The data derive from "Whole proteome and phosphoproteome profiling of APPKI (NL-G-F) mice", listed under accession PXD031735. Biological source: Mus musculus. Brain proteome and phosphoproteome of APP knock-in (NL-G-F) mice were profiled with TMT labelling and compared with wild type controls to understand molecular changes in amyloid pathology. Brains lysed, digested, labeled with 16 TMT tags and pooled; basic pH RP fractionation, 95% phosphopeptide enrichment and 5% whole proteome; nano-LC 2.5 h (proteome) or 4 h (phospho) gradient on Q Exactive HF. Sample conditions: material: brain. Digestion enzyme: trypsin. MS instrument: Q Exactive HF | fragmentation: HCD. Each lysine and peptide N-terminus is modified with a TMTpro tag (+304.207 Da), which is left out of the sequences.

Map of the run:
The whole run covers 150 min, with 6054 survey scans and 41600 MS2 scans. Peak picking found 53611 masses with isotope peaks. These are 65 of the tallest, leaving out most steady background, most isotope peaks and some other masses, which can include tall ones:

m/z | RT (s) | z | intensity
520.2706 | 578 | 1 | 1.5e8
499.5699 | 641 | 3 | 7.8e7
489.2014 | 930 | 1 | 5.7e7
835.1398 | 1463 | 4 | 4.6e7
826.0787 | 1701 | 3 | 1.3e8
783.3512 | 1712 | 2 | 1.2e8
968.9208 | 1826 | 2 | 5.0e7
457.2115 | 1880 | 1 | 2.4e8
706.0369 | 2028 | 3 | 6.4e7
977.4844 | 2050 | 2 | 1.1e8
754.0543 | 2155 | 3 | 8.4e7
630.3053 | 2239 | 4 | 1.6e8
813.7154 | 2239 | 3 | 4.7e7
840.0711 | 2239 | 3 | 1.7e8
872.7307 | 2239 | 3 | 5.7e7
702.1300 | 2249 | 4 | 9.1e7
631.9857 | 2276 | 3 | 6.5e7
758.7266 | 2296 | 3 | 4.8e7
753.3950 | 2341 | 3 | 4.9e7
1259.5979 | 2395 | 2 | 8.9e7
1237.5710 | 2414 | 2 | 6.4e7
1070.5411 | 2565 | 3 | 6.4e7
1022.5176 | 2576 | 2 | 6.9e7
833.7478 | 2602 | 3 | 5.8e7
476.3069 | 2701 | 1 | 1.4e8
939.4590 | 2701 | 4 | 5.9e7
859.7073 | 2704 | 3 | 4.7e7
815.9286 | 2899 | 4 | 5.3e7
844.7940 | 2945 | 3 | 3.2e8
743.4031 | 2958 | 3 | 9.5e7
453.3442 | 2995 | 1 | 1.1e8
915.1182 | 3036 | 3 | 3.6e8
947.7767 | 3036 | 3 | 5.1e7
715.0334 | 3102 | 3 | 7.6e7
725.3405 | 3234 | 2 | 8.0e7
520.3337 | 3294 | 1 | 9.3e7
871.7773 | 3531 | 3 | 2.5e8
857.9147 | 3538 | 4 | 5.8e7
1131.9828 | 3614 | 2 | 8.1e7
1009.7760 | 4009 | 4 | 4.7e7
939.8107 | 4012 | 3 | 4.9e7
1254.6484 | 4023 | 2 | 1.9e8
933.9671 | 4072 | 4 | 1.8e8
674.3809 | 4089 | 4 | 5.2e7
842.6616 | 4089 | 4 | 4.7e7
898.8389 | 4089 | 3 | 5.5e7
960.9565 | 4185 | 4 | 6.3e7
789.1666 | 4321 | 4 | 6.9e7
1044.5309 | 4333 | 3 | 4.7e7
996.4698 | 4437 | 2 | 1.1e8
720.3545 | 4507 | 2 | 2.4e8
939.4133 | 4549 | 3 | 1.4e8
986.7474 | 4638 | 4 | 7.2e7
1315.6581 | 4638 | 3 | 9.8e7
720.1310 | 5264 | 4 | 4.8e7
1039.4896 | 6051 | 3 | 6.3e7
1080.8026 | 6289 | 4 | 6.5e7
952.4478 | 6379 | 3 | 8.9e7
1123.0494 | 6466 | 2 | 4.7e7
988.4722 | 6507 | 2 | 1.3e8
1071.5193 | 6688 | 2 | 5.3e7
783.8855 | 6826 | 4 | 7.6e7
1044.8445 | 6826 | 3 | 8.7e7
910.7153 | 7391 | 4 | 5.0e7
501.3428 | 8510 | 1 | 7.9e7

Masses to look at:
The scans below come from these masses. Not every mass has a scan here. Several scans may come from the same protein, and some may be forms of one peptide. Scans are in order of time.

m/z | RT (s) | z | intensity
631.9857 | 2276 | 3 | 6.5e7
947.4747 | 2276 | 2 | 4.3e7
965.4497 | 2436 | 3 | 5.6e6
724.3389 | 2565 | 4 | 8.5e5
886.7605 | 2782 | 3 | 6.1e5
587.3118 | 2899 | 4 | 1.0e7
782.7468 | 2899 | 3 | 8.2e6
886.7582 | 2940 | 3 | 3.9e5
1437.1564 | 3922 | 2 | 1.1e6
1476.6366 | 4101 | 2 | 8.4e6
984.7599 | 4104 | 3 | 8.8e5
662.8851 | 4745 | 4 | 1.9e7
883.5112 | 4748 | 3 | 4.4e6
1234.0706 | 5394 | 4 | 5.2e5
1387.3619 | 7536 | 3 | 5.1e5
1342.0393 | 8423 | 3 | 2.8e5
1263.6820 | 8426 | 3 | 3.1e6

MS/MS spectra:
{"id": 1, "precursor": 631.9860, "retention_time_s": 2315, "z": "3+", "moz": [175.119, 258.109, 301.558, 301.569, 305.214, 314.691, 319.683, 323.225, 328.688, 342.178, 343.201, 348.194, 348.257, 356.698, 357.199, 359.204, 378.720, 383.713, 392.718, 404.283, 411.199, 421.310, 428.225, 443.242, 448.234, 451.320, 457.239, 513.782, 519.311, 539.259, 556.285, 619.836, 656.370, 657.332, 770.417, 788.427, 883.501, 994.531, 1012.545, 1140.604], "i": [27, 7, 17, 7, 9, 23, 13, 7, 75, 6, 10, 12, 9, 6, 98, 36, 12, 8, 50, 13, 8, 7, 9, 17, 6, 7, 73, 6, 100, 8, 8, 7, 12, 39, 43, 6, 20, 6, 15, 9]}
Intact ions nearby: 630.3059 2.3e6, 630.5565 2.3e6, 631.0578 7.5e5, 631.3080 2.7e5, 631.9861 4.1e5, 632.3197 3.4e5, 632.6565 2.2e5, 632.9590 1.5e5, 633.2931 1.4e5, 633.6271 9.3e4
Hits:
1) VDHGAEIITQS[+79.9663]PSR, probability 0.98
Source protein: Microtubule-associated protein 2 (Map2, P20357)
Marked peaks: y1 (175.119) | int GAE (258.109) | tag ion (305.214) | b3-H2O²⁺ (319.683) | b3²⁺ (328.688) | y3-NH3 (342.178) | b4-H2O²⁺ (348.194) | b4²⁺ (357.199) | y3 (359.204) | b5-H2O²⁺ (383.713) | b5²⁺ (392.718) | b1 (404.283) | y4-H3PO4 (428.225) | b6-H2O²⁺ (448.234) | b6²⁺ (457.239) | b7²⁺ (513.782) | b2 (519.311) | y5-H3PO4 (556.285) | b3 (656.370) | y6-H3PO4 (657.332) | y7-H3PO4 (770.417) | y8-H3PO4 (883.501) | y9-H3PO4 (1012.545) | y11-H3PO4 (1140.604)

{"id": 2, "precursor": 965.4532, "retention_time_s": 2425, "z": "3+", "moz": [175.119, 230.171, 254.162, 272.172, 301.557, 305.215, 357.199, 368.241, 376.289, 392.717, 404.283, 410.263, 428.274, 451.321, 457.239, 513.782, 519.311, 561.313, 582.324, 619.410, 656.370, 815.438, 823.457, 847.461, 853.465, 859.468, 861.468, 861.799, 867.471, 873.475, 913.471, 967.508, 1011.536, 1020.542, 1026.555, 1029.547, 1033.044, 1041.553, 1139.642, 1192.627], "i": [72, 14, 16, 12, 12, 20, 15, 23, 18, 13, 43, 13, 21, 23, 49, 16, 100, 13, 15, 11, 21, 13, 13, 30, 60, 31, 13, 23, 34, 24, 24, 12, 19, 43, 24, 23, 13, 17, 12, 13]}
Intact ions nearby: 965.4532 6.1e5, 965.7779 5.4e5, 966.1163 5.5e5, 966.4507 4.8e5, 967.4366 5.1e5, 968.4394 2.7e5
Hits:
1) VDHGAEIITQS[+79.9663]PSRS[+79.9663]SVAS[+79.9663]PRR, probability 0.15
2) VDHGAEIITQS[+79.9663]PSRSS[+79.9663]VAS[+79.9663]PRR, probability 0.15
3) VDHGAEIITQS[+79.9663]PS[+79.9663]RSSVAS[+79.9663]PRR, probability 0.15
4) VDHGAEIIT[+79.9663]QS[+79.9663]PSRSSVAS[+79.9663]PRR, probability 0.05
Localization is not certain.
Source protein: Microtubule-associated protein 2 (Map2, P20357), if the peptide is right
Marked peaks for the first candidate: y1 (175.119) | int PR (254.162) | tag ion (305.215) | b4²⁺ (357.199) | a1 (376.289) | b5²⁺ (392.717) | b1 (404.283) | y3-H2O (410.263) | y3 (428.274) | b6²⁺ (457.239) | b7²⁺ (513.782) | b2 (519.311) | b8-H2O²⁺ (561.313) | b3 (656.370) | b6 (913.471) | b7 (1026.555) | b8 (1139.642)

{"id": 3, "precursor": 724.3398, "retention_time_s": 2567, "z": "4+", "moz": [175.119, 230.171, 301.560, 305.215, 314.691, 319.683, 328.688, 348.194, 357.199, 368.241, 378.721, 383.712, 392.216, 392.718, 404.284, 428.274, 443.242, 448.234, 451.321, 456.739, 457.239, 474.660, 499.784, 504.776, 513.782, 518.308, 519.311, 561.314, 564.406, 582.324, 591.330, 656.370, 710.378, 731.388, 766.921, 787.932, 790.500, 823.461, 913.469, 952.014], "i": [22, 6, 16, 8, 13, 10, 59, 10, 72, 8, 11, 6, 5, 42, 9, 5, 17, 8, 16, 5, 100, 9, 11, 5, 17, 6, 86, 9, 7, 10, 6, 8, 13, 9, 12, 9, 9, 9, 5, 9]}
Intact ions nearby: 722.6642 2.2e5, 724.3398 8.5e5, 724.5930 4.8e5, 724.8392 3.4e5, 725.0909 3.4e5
Hits:
1) VDHGAEIIT[+79.9663]QS[+79.9663]PSRSSVAS[+79.9663]PRR, probability 0.30
2) VDHGAEIIT[+79.9663]QS[+79.9663]PS[+79.9663]RSSVASPRR, probability 0.10
3) VDHGAEIIT[+79.9663]QS[+79.9663]PSRS[+79.9663]SVASPRR, probability 0.05
4) VDHGAEIIT[+79.9663]QS[+79.9663]PSRSS[+79.9663]VASPRR, probability 0.05
Localization is not certain.
Source protein: Microtubule-associated protein 2 (Map2, P20357), if the peptide is right
Marked peaks for the first candidate: y1 (175.119) | tag ion (305.215) | b3-H2O²⁺ (319.683) | b3²⁺ (328.688) | b4-H2O²⁺ (348.194) | b4²⁺ (357.199) | b5-H2O²⁺ (383.712) | b5²⁺ (392.718) | b1 (404.284) | y3 (428.274) | b6-H2O²⁺ (448.234) | b6²⁺ (457.239) | b7-H2O²⁺ (504.776) | b7²⁺ (513.782) | b2 (519.311) | b8-H2O²⁺ (561.314) | y11-H3PO4²⁺ (591.330) | b3 (656.370) | b6 (913.469)

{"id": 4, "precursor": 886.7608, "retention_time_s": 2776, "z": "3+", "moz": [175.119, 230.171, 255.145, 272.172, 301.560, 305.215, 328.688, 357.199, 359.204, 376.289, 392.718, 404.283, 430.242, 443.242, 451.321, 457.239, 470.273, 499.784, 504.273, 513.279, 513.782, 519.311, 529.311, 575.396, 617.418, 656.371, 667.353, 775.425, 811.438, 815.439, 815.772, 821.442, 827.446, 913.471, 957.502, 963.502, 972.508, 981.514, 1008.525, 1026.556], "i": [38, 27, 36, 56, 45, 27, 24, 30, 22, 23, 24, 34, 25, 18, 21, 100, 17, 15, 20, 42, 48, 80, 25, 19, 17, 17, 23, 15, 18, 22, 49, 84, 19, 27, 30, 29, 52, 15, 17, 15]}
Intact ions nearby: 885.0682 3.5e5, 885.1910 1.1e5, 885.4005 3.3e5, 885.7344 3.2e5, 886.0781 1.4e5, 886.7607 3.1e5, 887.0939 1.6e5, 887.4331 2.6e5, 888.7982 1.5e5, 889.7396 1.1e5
Hits:
1) VDHGAEIITQS[+79.9663]PS[+79.9663]RSSVASPR, probability 0.35
2) VDHGAEIITQS[+79.9663]PSRSS[+79.9663]VASPR, probability 0.30
3) VDHGAEIITQS[+79.9663]PSRS[+79.9663]SVASPR, probability 0.20
Localization is not certain.
Source protein: Microtubule-associated protein 2 (Map2, P20357)
Marked peaks for the first candidate: y1 (175.119) | y2-NH3 (255.145) | y2 (272.172) | tag ion (305.215) | b3²⁺ (328.688) | b4²⁺ (357.199) | y3 (359.204) | a1 (376.289) | b5²⁺ (392.718) | b1 (404.283) | y4 (430.242) | b6²⁺ (457.239) | y10-H3PO4²⁺ (513.279) | b7²⁺ (513.782) | b2 (519.311) | y5 (529.311) | b3 (656.371) | b6 (913.471) | b7 (1026.556)

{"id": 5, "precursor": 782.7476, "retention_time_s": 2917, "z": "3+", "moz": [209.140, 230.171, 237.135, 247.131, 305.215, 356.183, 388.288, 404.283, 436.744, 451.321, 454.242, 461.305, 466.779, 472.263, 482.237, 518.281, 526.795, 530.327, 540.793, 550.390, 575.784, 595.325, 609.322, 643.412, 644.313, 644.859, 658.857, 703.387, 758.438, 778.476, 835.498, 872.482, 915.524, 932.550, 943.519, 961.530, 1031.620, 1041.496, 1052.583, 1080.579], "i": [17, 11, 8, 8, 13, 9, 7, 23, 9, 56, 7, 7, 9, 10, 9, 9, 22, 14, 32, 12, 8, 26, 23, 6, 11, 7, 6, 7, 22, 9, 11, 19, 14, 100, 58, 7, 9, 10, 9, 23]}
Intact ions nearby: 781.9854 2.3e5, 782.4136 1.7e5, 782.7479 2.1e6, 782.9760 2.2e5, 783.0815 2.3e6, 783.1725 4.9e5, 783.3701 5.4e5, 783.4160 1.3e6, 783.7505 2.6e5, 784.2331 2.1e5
Hits:
1) VGS[+79.9663]LDNAHHVPGGGNVK, probability 0.99
Source protein: Microtubule-associated protein 2 (Map2, P20357)
Marked peaks: int HV-CO (209.140) | int HV (237.135) | tag ion (305.215) | b1 (404.283) | y1 (451.321) | b2 (461.305) | y7²⁺ (466.779) | int PGGGNV (482.237) | b3-H3PO4 (530.327) | b8-H3PO4²⁺ (540.793) | y2 (550.390) | b9-H3PO4²⁺ (609.322) | b4-H3PO4 (643.412) | y10-NH3²⁺ (644.859) | b10-H3PO4²⁺ (658.857) | b5-H3PO4 (758.438) | y5 (778.476) | y6 (835.498) | b6-H3PO4 (872.482) | y7-NH3 (915.524) | y7 (932.550) | b7-H3PO4 (943.519) | y8 (1031.620) | b7 (1041.496) | b8-H3PO4 (1080.579)

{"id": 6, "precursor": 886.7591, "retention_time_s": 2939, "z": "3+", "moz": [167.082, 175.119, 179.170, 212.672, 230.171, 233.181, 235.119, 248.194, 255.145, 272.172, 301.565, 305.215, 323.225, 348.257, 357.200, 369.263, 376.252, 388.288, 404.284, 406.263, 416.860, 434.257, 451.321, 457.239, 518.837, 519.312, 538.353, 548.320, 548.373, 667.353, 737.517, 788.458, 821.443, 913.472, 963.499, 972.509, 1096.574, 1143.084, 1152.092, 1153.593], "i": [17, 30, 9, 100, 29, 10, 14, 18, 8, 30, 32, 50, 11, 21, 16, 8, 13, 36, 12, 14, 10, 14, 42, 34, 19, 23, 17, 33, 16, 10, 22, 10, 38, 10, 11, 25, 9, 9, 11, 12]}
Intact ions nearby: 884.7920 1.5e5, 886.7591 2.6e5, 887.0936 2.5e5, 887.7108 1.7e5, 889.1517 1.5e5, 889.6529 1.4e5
Hits:
1) VDHGAEIITQS[+79.9663]PSRSSVAS[+79.9663]PR, probability 0.20
2) VDHGAEIITQSPSRS[+79.9663]SVAS[+79.9663]PR, probability 0.10
3) VDHGAEIITQSPSRSS[+79.9663]VAS[+79.9663]PR, probability 0.05
4) VDHGAEIITQS[+79.9663]PSRSS[+79.9663]VASPR, probability 0.05
Localization is not certain.
Source protein: Microtubule-associated protein 2 (Map2, P20357), if the peptide is right
Marked peaks for the first candidate: y1 (175.119) | y2-NH3 (255.145) | y2 (272.172) | tag ion (305.215) | b4²⁺ (357.200) | b1 (404.284) | b6²⁺ (457.239) | b2 (519.312) | b6 (913.472)

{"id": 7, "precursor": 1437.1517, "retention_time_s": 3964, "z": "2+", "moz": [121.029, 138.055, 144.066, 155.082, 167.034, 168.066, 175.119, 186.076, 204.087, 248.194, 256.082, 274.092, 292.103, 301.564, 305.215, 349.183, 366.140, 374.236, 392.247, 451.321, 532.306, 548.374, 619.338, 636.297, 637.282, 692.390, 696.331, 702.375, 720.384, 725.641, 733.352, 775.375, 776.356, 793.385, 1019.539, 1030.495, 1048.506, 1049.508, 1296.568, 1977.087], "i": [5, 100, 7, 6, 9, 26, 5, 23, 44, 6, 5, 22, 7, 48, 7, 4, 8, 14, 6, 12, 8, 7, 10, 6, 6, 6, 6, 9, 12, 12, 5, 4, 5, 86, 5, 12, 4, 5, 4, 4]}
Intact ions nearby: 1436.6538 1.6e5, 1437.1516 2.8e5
Hits:
1) SGT[+79.9663]STPTTPGSTAIT[+79.9663]PGTPPSYSSR picked at isotope +1, probability 0.15
2) S[+79.9663]GTSTPTTPGSTAIT[+79.9663]PGTPPSYSSR picked at isotope +1, probability 0.15
3) SGTST[+79.9663]PTTPGSTAIT[+79.9663]PGTPPSYSSR picked at isotope +1, probability 0.10
4) SGTS[+79.9663]TPTTPGSTAIT[+79.9663]PGTPPSYSSR picked at isotope +1, probability 0.10
Localization is not certain.
Source protein: Microtubule-associated protein 2 (Map2, P20357), if the peptide is right
Marked peaks for the first candidate: y1 (175.119) | tag ion (305.215) | y3 (349.183) | int AIT[+79.9663] (366.140) | b1 (392.247) | b3-H3PO4 (532.306) | b4-H3PO4 (619.338) | y6 (696.331) | b5-H3PO4 (720.384) | y7-H2O (775.375) | y7-NH3 (776.356) | y7 (793.385) | b8-H3PO4 (1019.539) | y10-H2O (1030.495) | y10 (1048.506) | y10+i (1049.508)

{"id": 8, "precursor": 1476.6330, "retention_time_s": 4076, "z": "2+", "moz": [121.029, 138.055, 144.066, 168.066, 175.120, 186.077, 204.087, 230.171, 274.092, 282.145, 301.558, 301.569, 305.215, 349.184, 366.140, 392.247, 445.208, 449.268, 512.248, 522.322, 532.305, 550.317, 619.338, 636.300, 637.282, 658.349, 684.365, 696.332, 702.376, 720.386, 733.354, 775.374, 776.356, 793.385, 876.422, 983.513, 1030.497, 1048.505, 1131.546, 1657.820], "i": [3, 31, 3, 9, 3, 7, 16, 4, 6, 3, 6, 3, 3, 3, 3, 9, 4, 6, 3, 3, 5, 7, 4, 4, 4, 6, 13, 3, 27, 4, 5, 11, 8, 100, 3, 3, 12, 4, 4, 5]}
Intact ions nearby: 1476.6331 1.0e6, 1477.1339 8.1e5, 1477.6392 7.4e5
Hits:
1) SGTST[+79.9663]PTT[+79.9663]PGSTAITPGT[+79.9663]PPSYSSR, probability 0.40
2) SGTST[+79.9663]PTT[+79.9663]PGSTAIT[+79.9663]PGTPPSYSSR, probability 0.30
3) SGTST[+79.9663]PT[+79.9663]TPGSTAITPGT[+79.9663]PPSYSSR, probability 0.10
4) SGTST[+79.9663]PT[+79.9663]TPGSTAIT[+79.9663]PGTPPSYSSR, probability 0.10
Localization is not certain.
Source protein: Microtubule-associated protein 2 (Map2, P20357)
Marked peaks for the first candidate: y1 (175.120) | int PPS (282.145) | tag ion (305.215) | y3 (349.184) | b1 (392.247) | int PPSY (445.208) | b2 (449.268) | y4 (512.248) | a3 (522.322) | b3-H2O (532.305) | b3 (550.317) | b4-H2O (619.338) | y6 (696.332) | b5-H3PO4 (720.386) | y7-H2O (775.374) | y7-NH3 (776.356) | y7 (793.385) | y8-H3PO4 (876.422) | y10-H3PO4 (1030.497) | y11-H3PO4 (1131.546) | y17-H3PO4 (1657.820)

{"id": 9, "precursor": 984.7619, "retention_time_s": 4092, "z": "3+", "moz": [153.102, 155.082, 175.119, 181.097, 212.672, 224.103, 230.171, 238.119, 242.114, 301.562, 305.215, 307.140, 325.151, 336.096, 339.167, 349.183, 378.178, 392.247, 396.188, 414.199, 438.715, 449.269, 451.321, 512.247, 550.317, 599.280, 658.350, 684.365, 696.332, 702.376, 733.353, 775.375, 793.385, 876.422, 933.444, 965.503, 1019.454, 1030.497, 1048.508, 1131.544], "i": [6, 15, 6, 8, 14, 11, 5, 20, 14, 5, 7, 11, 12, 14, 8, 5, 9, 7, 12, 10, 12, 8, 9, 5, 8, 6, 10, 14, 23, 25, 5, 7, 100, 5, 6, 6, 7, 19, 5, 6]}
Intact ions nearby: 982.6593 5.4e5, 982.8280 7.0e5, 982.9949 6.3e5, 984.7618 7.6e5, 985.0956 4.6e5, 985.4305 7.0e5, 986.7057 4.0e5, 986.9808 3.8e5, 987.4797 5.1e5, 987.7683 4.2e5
Hits:
1) SGTS[+79.9663]T[+79.9663]PTTPGSTAITPGT[+79.9663]PPSYSSR, probability 0.30
2) SGTS[+79.9663]TPTT[+79.9663]PGSTAITPGT[+79.9663]PPSYSSR, probability 0.25
3) SGTST[+79.9663]PTTPGS[+79.9663]TAITPGT[+79.9663]PPSYSSR, probability 0.15
4) SGTS[+79.9663]TPTTPGS[+79.9663]TAITPGT[+79.9663]PPSYSSR, probability 0.05
Localization is not certain.
Source protein: Microtubule-associated protein 2 (Map2, P20357), if the peptide is right
Marked peaks for the first candidate: int PG (155.082) | y1 (175.119) | int PGS-H2O (224.103) | int PGS (242.114) | tag ion (305.215) | int PGT[+79.9663] (336.096) | y3 (349.183) | b1 (392.247) | int PGSTA (414.199) | y8-H3PO4²⁺ (438.715) | b2 (449.269) | y4 (512.247) | b3 (550.317) | y5 (599.280) | y6 (696.332) | y7-H2O (775.375) | y7 (793.385) | y8-H3PO4 (876.422) | y9-H3PO4 (933.444) | y20-NH3²⁺ (1019.454) | y10-H3PO4 (1030.497) | y11-H3PO4 (1131.544)

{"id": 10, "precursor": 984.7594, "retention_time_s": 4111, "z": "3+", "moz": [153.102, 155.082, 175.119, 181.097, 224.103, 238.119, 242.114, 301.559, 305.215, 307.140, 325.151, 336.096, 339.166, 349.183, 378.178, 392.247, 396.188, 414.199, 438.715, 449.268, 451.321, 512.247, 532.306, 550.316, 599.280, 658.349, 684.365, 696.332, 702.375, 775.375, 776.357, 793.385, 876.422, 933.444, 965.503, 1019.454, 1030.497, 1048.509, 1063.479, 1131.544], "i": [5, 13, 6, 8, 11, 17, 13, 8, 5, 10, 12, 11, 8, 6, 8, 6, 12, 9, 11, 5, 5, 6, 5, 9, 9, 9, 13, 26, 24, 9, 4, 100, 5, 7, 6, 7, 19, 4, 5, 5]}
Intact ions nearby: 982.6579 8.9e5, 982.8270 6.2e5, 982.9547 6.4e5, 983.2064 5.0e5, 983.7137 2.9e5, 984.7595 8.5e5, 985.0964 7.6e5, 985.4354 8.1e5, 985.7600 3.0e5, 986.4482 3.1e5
Hits:
1) SGTS[+79.9663]T[+79.9663]PTTPGSTAITPGT[+79.9663]PPSYSSR, probability 0.35
2) SGTS[+79.9663]TPTT[+79.9663]PGSTAITPGT[+79.9663]PPSYSSR, probability 0.25
3) SGTST[+79.9663]PTTPGS[+79.9663]TAITPGT[+79.9663]PPSYSSR, probability 0.10
4) SGTS[+79.9663]TPTTPGS[+79.9663]TAITPGT[+79.9663]PPSYSSR, probability 0.05
Localization is not certain.
Source protein: Microtubule-associated protein 2 (Map2, P20357), if the peptide is right
Marked peaks for the first candidate: int PG (155.082) | y1 (175.119) | int PGS-H2O (224.103) | int PGS (242.114) | tag ion (305.215) | int PGT[+79.9663] (336.096) | y3 (349.183) | b1 (392.247) | int PGSTA (414.199) | y8-H3PO4²⁺ (438.715) | b2 (449.268) | y4 (512.247) | b3-H2O (532.306) | b3 (550.316) | y5 (599.280) | y6 (696.332) | y7-H2O (775.375) | y7-NH3 (776.357) | y7 (793.385) | y8-H3PO4 (876.422) | y9-H3PO4 (933.444) | y10-H3PO4 (1030.497) | y11-H3PO4 (1131.544)

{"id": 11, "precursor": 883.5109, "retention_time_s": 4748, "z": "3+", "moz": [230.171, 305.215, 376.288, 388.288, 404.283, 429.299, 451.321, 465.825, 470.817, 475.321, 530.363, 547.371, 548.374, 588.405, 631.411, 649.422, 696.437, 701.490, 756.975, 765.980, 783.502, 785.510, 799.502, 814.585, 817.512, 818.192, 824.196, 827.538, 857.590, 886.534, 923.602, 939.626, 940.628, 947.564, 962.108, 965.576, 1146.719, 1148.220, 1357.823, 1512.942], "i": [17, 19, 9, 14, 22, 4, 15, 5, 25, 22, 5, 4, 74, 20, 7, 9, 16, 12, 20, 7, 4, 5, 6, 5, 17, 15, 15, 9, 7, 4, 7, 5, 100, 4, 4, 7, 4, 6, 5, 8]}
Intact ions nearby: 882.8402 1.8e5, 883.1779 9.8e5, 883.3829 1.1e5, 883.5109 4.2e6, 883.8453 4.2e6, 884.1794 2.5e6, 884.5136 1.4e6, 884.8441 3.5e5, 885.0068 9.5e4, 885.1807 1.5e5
Hits:
1) VAIIRT[+79.9663]PPKS[+79.9663]PATPK, probability 0.85
2) VAIIRT[+79.9663]PPKSPAT[+79.9663]PK, probability 0.10
Localization is not certain.
Source protein: Microtubule-associated protein 2 (Map2, P20357)
Marked peaks for the first candidate: tag ion (305.215) | a1 (376.288) | b1 (404.283) | b5²⁺ (429.299) | y1 (451.321) | b6-H3PO4²⁺ (470.817) | b2 (475.321) | y2-H2O (530.363) | y2 (548.374) | b3 (588.405) | y3-H2O (631.411) | y3 (649.422) | b4 (701.490) | y9-H3PO4²⁺ (756.975) | y5-H2O (799.502) | y5 (817.512) | b5 (857.590) | y6-H3PO4 (886.534) | b6-H3PO4 (940.628) | y9-H3PO4 (1512.942)

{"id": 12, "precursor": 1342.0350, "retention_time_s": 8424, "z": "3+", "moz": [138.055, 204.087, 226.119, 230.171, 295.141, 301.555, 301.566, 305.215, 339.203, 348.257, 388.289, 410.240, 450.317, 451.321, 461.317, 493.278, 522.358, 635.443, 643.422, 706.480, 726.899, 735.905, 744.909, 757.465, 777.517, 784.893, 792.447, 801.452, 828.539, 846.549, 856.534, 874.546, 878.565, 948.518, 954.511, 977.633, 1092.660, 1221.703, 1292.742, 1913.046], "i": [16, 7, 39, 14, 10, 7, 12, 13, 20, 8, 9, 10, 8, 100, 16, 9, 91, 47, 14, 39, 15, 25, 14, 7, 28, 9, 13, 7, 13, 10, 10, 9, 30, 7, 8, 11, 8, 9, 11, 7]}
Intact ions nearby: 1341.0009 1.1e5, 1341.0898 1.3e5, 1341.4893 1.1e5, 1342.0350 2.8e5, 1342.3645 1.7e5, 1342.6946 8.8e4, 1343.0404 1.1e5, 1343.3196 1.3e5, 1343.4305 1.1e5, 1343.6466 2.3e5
Hits:
1) RLS[+79.9663]NVSSSGSINLLES[+79.9663]PQLATLAEDVTAALAK, probability 0.60
2) RLS[+79.9663]NVSSSGSINLLESPQLAT[+79.9663]LAEDVTAALAK, probability 0.10
3) RLSNVS[+79.9663]SSGSINLLES[+79.9663]PQLATLAEDVTAALAK, probability 0.05
4) RLSNVSS[+79.9663]SGSINLLES[+79.9663]PQLATLAEDVTAALAK, probability 0.05
Localization is not certain.
Source protein: Microtubule-associated protein 2 (Map2, P20357)
Marked peaks for the first candidate: int PQ (226.119) | tag ion (305.215) | int PQL (339.203) | int PQLA (410.240) | y1 (451.321) | b1 (461.317) | y2 (522.358) | y3 (635.443) | b3-H3PO4 (643.422) | y4 (706.480) | b12-H3PO4²⁺ (744.909) | b4-H3PO4 (757.465) | y5 (777.517) | b12-H2O²⁺ (784.893) | b13-H3PO4²⁺ (801.452) | b5-H3PO4 (856.534) | y6 (878.565) | b5 (954.511) | y7 (977.633) | y8 (1092.660) | y9 (1221.703) | y10 (1292.742)

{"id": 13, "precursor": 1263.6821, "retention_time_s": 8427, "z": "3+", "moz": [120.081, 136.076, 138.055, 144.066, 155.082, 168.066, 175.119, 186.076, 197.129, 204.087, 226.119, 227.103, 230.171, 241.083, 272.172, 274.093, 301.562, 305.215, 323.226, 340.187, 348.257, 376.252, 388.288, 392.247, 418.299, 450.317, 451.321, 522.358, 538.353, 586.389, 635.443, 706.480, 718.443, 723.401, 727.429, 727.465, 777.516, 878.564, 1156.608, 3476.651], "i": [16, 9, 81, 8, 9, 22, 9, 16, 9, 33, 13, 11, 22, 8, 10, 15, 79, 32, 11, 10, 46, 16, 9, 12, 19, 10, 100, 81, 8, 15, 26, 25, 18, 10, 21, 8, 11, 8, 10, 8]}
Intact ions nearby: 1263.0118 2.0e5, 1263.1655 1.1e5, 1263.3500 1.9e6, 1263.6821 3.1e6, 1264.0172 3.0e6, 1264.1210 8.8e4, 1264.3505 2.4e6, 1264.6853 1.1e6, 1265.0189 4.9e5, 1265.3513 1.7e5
Hits:
1) LSNVS[+79.9663]SSGSINLLESPQLATLAEDVTAALAK picked at isotope +1, probability 0.30
2) LSNVSS[+79.9663]SGSINLLESPQLATLAEDVTAALAK picked at isotope +1, probability 0.25
3) LSNVSSS[+79.9663]GSINLLESPQLATLAEDVTAALAK picked at isotope +1, probability 0.20
4) LSNVSSSGS[+79.9663]INLLESPQLATLAEDVTAALAK picked at isotope +1, probability 0.10
Localization is not certain.
Source protein: Microtubule-associated protein 2 (Map2, P20357)
Marked peaks for the first candidate: tag ion (305.215) | b1 (418.299) | y1 (451.321) | y2 (522.358) | y3 (635.443) | y4 (706.480) | b4 (718.443) | y5 (777.516) | y6 (878.564)

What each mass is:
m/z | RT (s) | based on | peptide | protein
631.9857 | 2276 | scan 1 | VDHGAEIITQS[+79.9663]PSR | Map2
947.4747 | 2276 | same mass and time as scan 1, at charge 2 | VDHGAEIITQS[+79.9663]PSR | Map2
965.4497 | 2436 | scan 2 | VDHGAEIITQS[+79.9663]PSRS[+79.9663]SVAS[+79.9663]PRR (only a guess) | Map2, if the peptide is right
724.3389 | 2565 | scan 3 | VDHGAEIIT[+79.9663]QS[+79.9663]PSRSSVAS[+79.9663]PRR (only a guess) | Map2, if the peptide is right
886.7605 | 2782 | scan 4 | VDHGAEIITQS[+79.9663]PS[+79.9663]RSSVASPR (site uncertain) | Map2
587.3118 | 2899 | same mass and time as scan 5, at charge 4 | VGS[+79.9663]LDNAHHVPGGGNVK | Map2
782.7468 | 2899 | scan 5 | VGS[+79.9663]LDNAHHVPGGGNVK | Map2
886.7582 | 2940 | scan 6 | VDHGAEIITQS[+79.9663]PSRSSVAS[+79.9663]PR (only a guess) | Map2, if the peptide is right
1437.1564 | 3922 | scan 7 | SGT[+79.9663]STPTTPGSTAIT[+79.9663]PGTPPSYSSR picked at isotope +1 (only a guess) | Map2, if the peptide is right
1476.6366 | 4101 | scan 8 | SGTST[+79.9663]PTT[+79.9663]PGSTAITPGT[+79.9663]PPSYSSR (site uncertain) | Map2
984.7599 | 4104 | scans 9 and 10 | SGTS[+79.9663]T[+79.9663]PTTPGSTAITPGT[+79.9663]PPSYSSR (only a guess) | Map2, if the peptide is right
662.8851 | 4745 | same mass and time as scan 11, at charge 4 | VAIIRT[+79.9663]PPKS[+79.9663]PATPK (site uncertain) | Map2
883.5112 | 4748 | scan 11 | VAIIRT[+79.9663]PPKS[+79.9663]PATPK (site uncertain) | Map2
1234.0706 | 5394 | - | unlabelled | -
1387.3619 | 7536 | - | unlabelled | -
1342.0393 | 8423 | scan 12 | RLS[+79.9663]NVSSSGSINLLES[+79.9663]PQLATLAEDVTAALAK (site uncertain) | Map2
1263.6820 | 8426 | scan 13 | LSNVS[+79.9663]SSGSINLLESPQLATLAEDVTAALAK picked at isotope +1 (site uncertain) | Map2

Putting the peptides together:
- Scans 1, 4, 5, 8, 11, 12 and 13: 7 peptides of Microtubule-associated protein 2 (Map2, P20357). These scans cover residues 1592-1616, 1645-1659, 1741-1757 and 1773-1825 of its 1828 residues. Scans 2, 3, 6, 7, 9 and 10 may belong here too.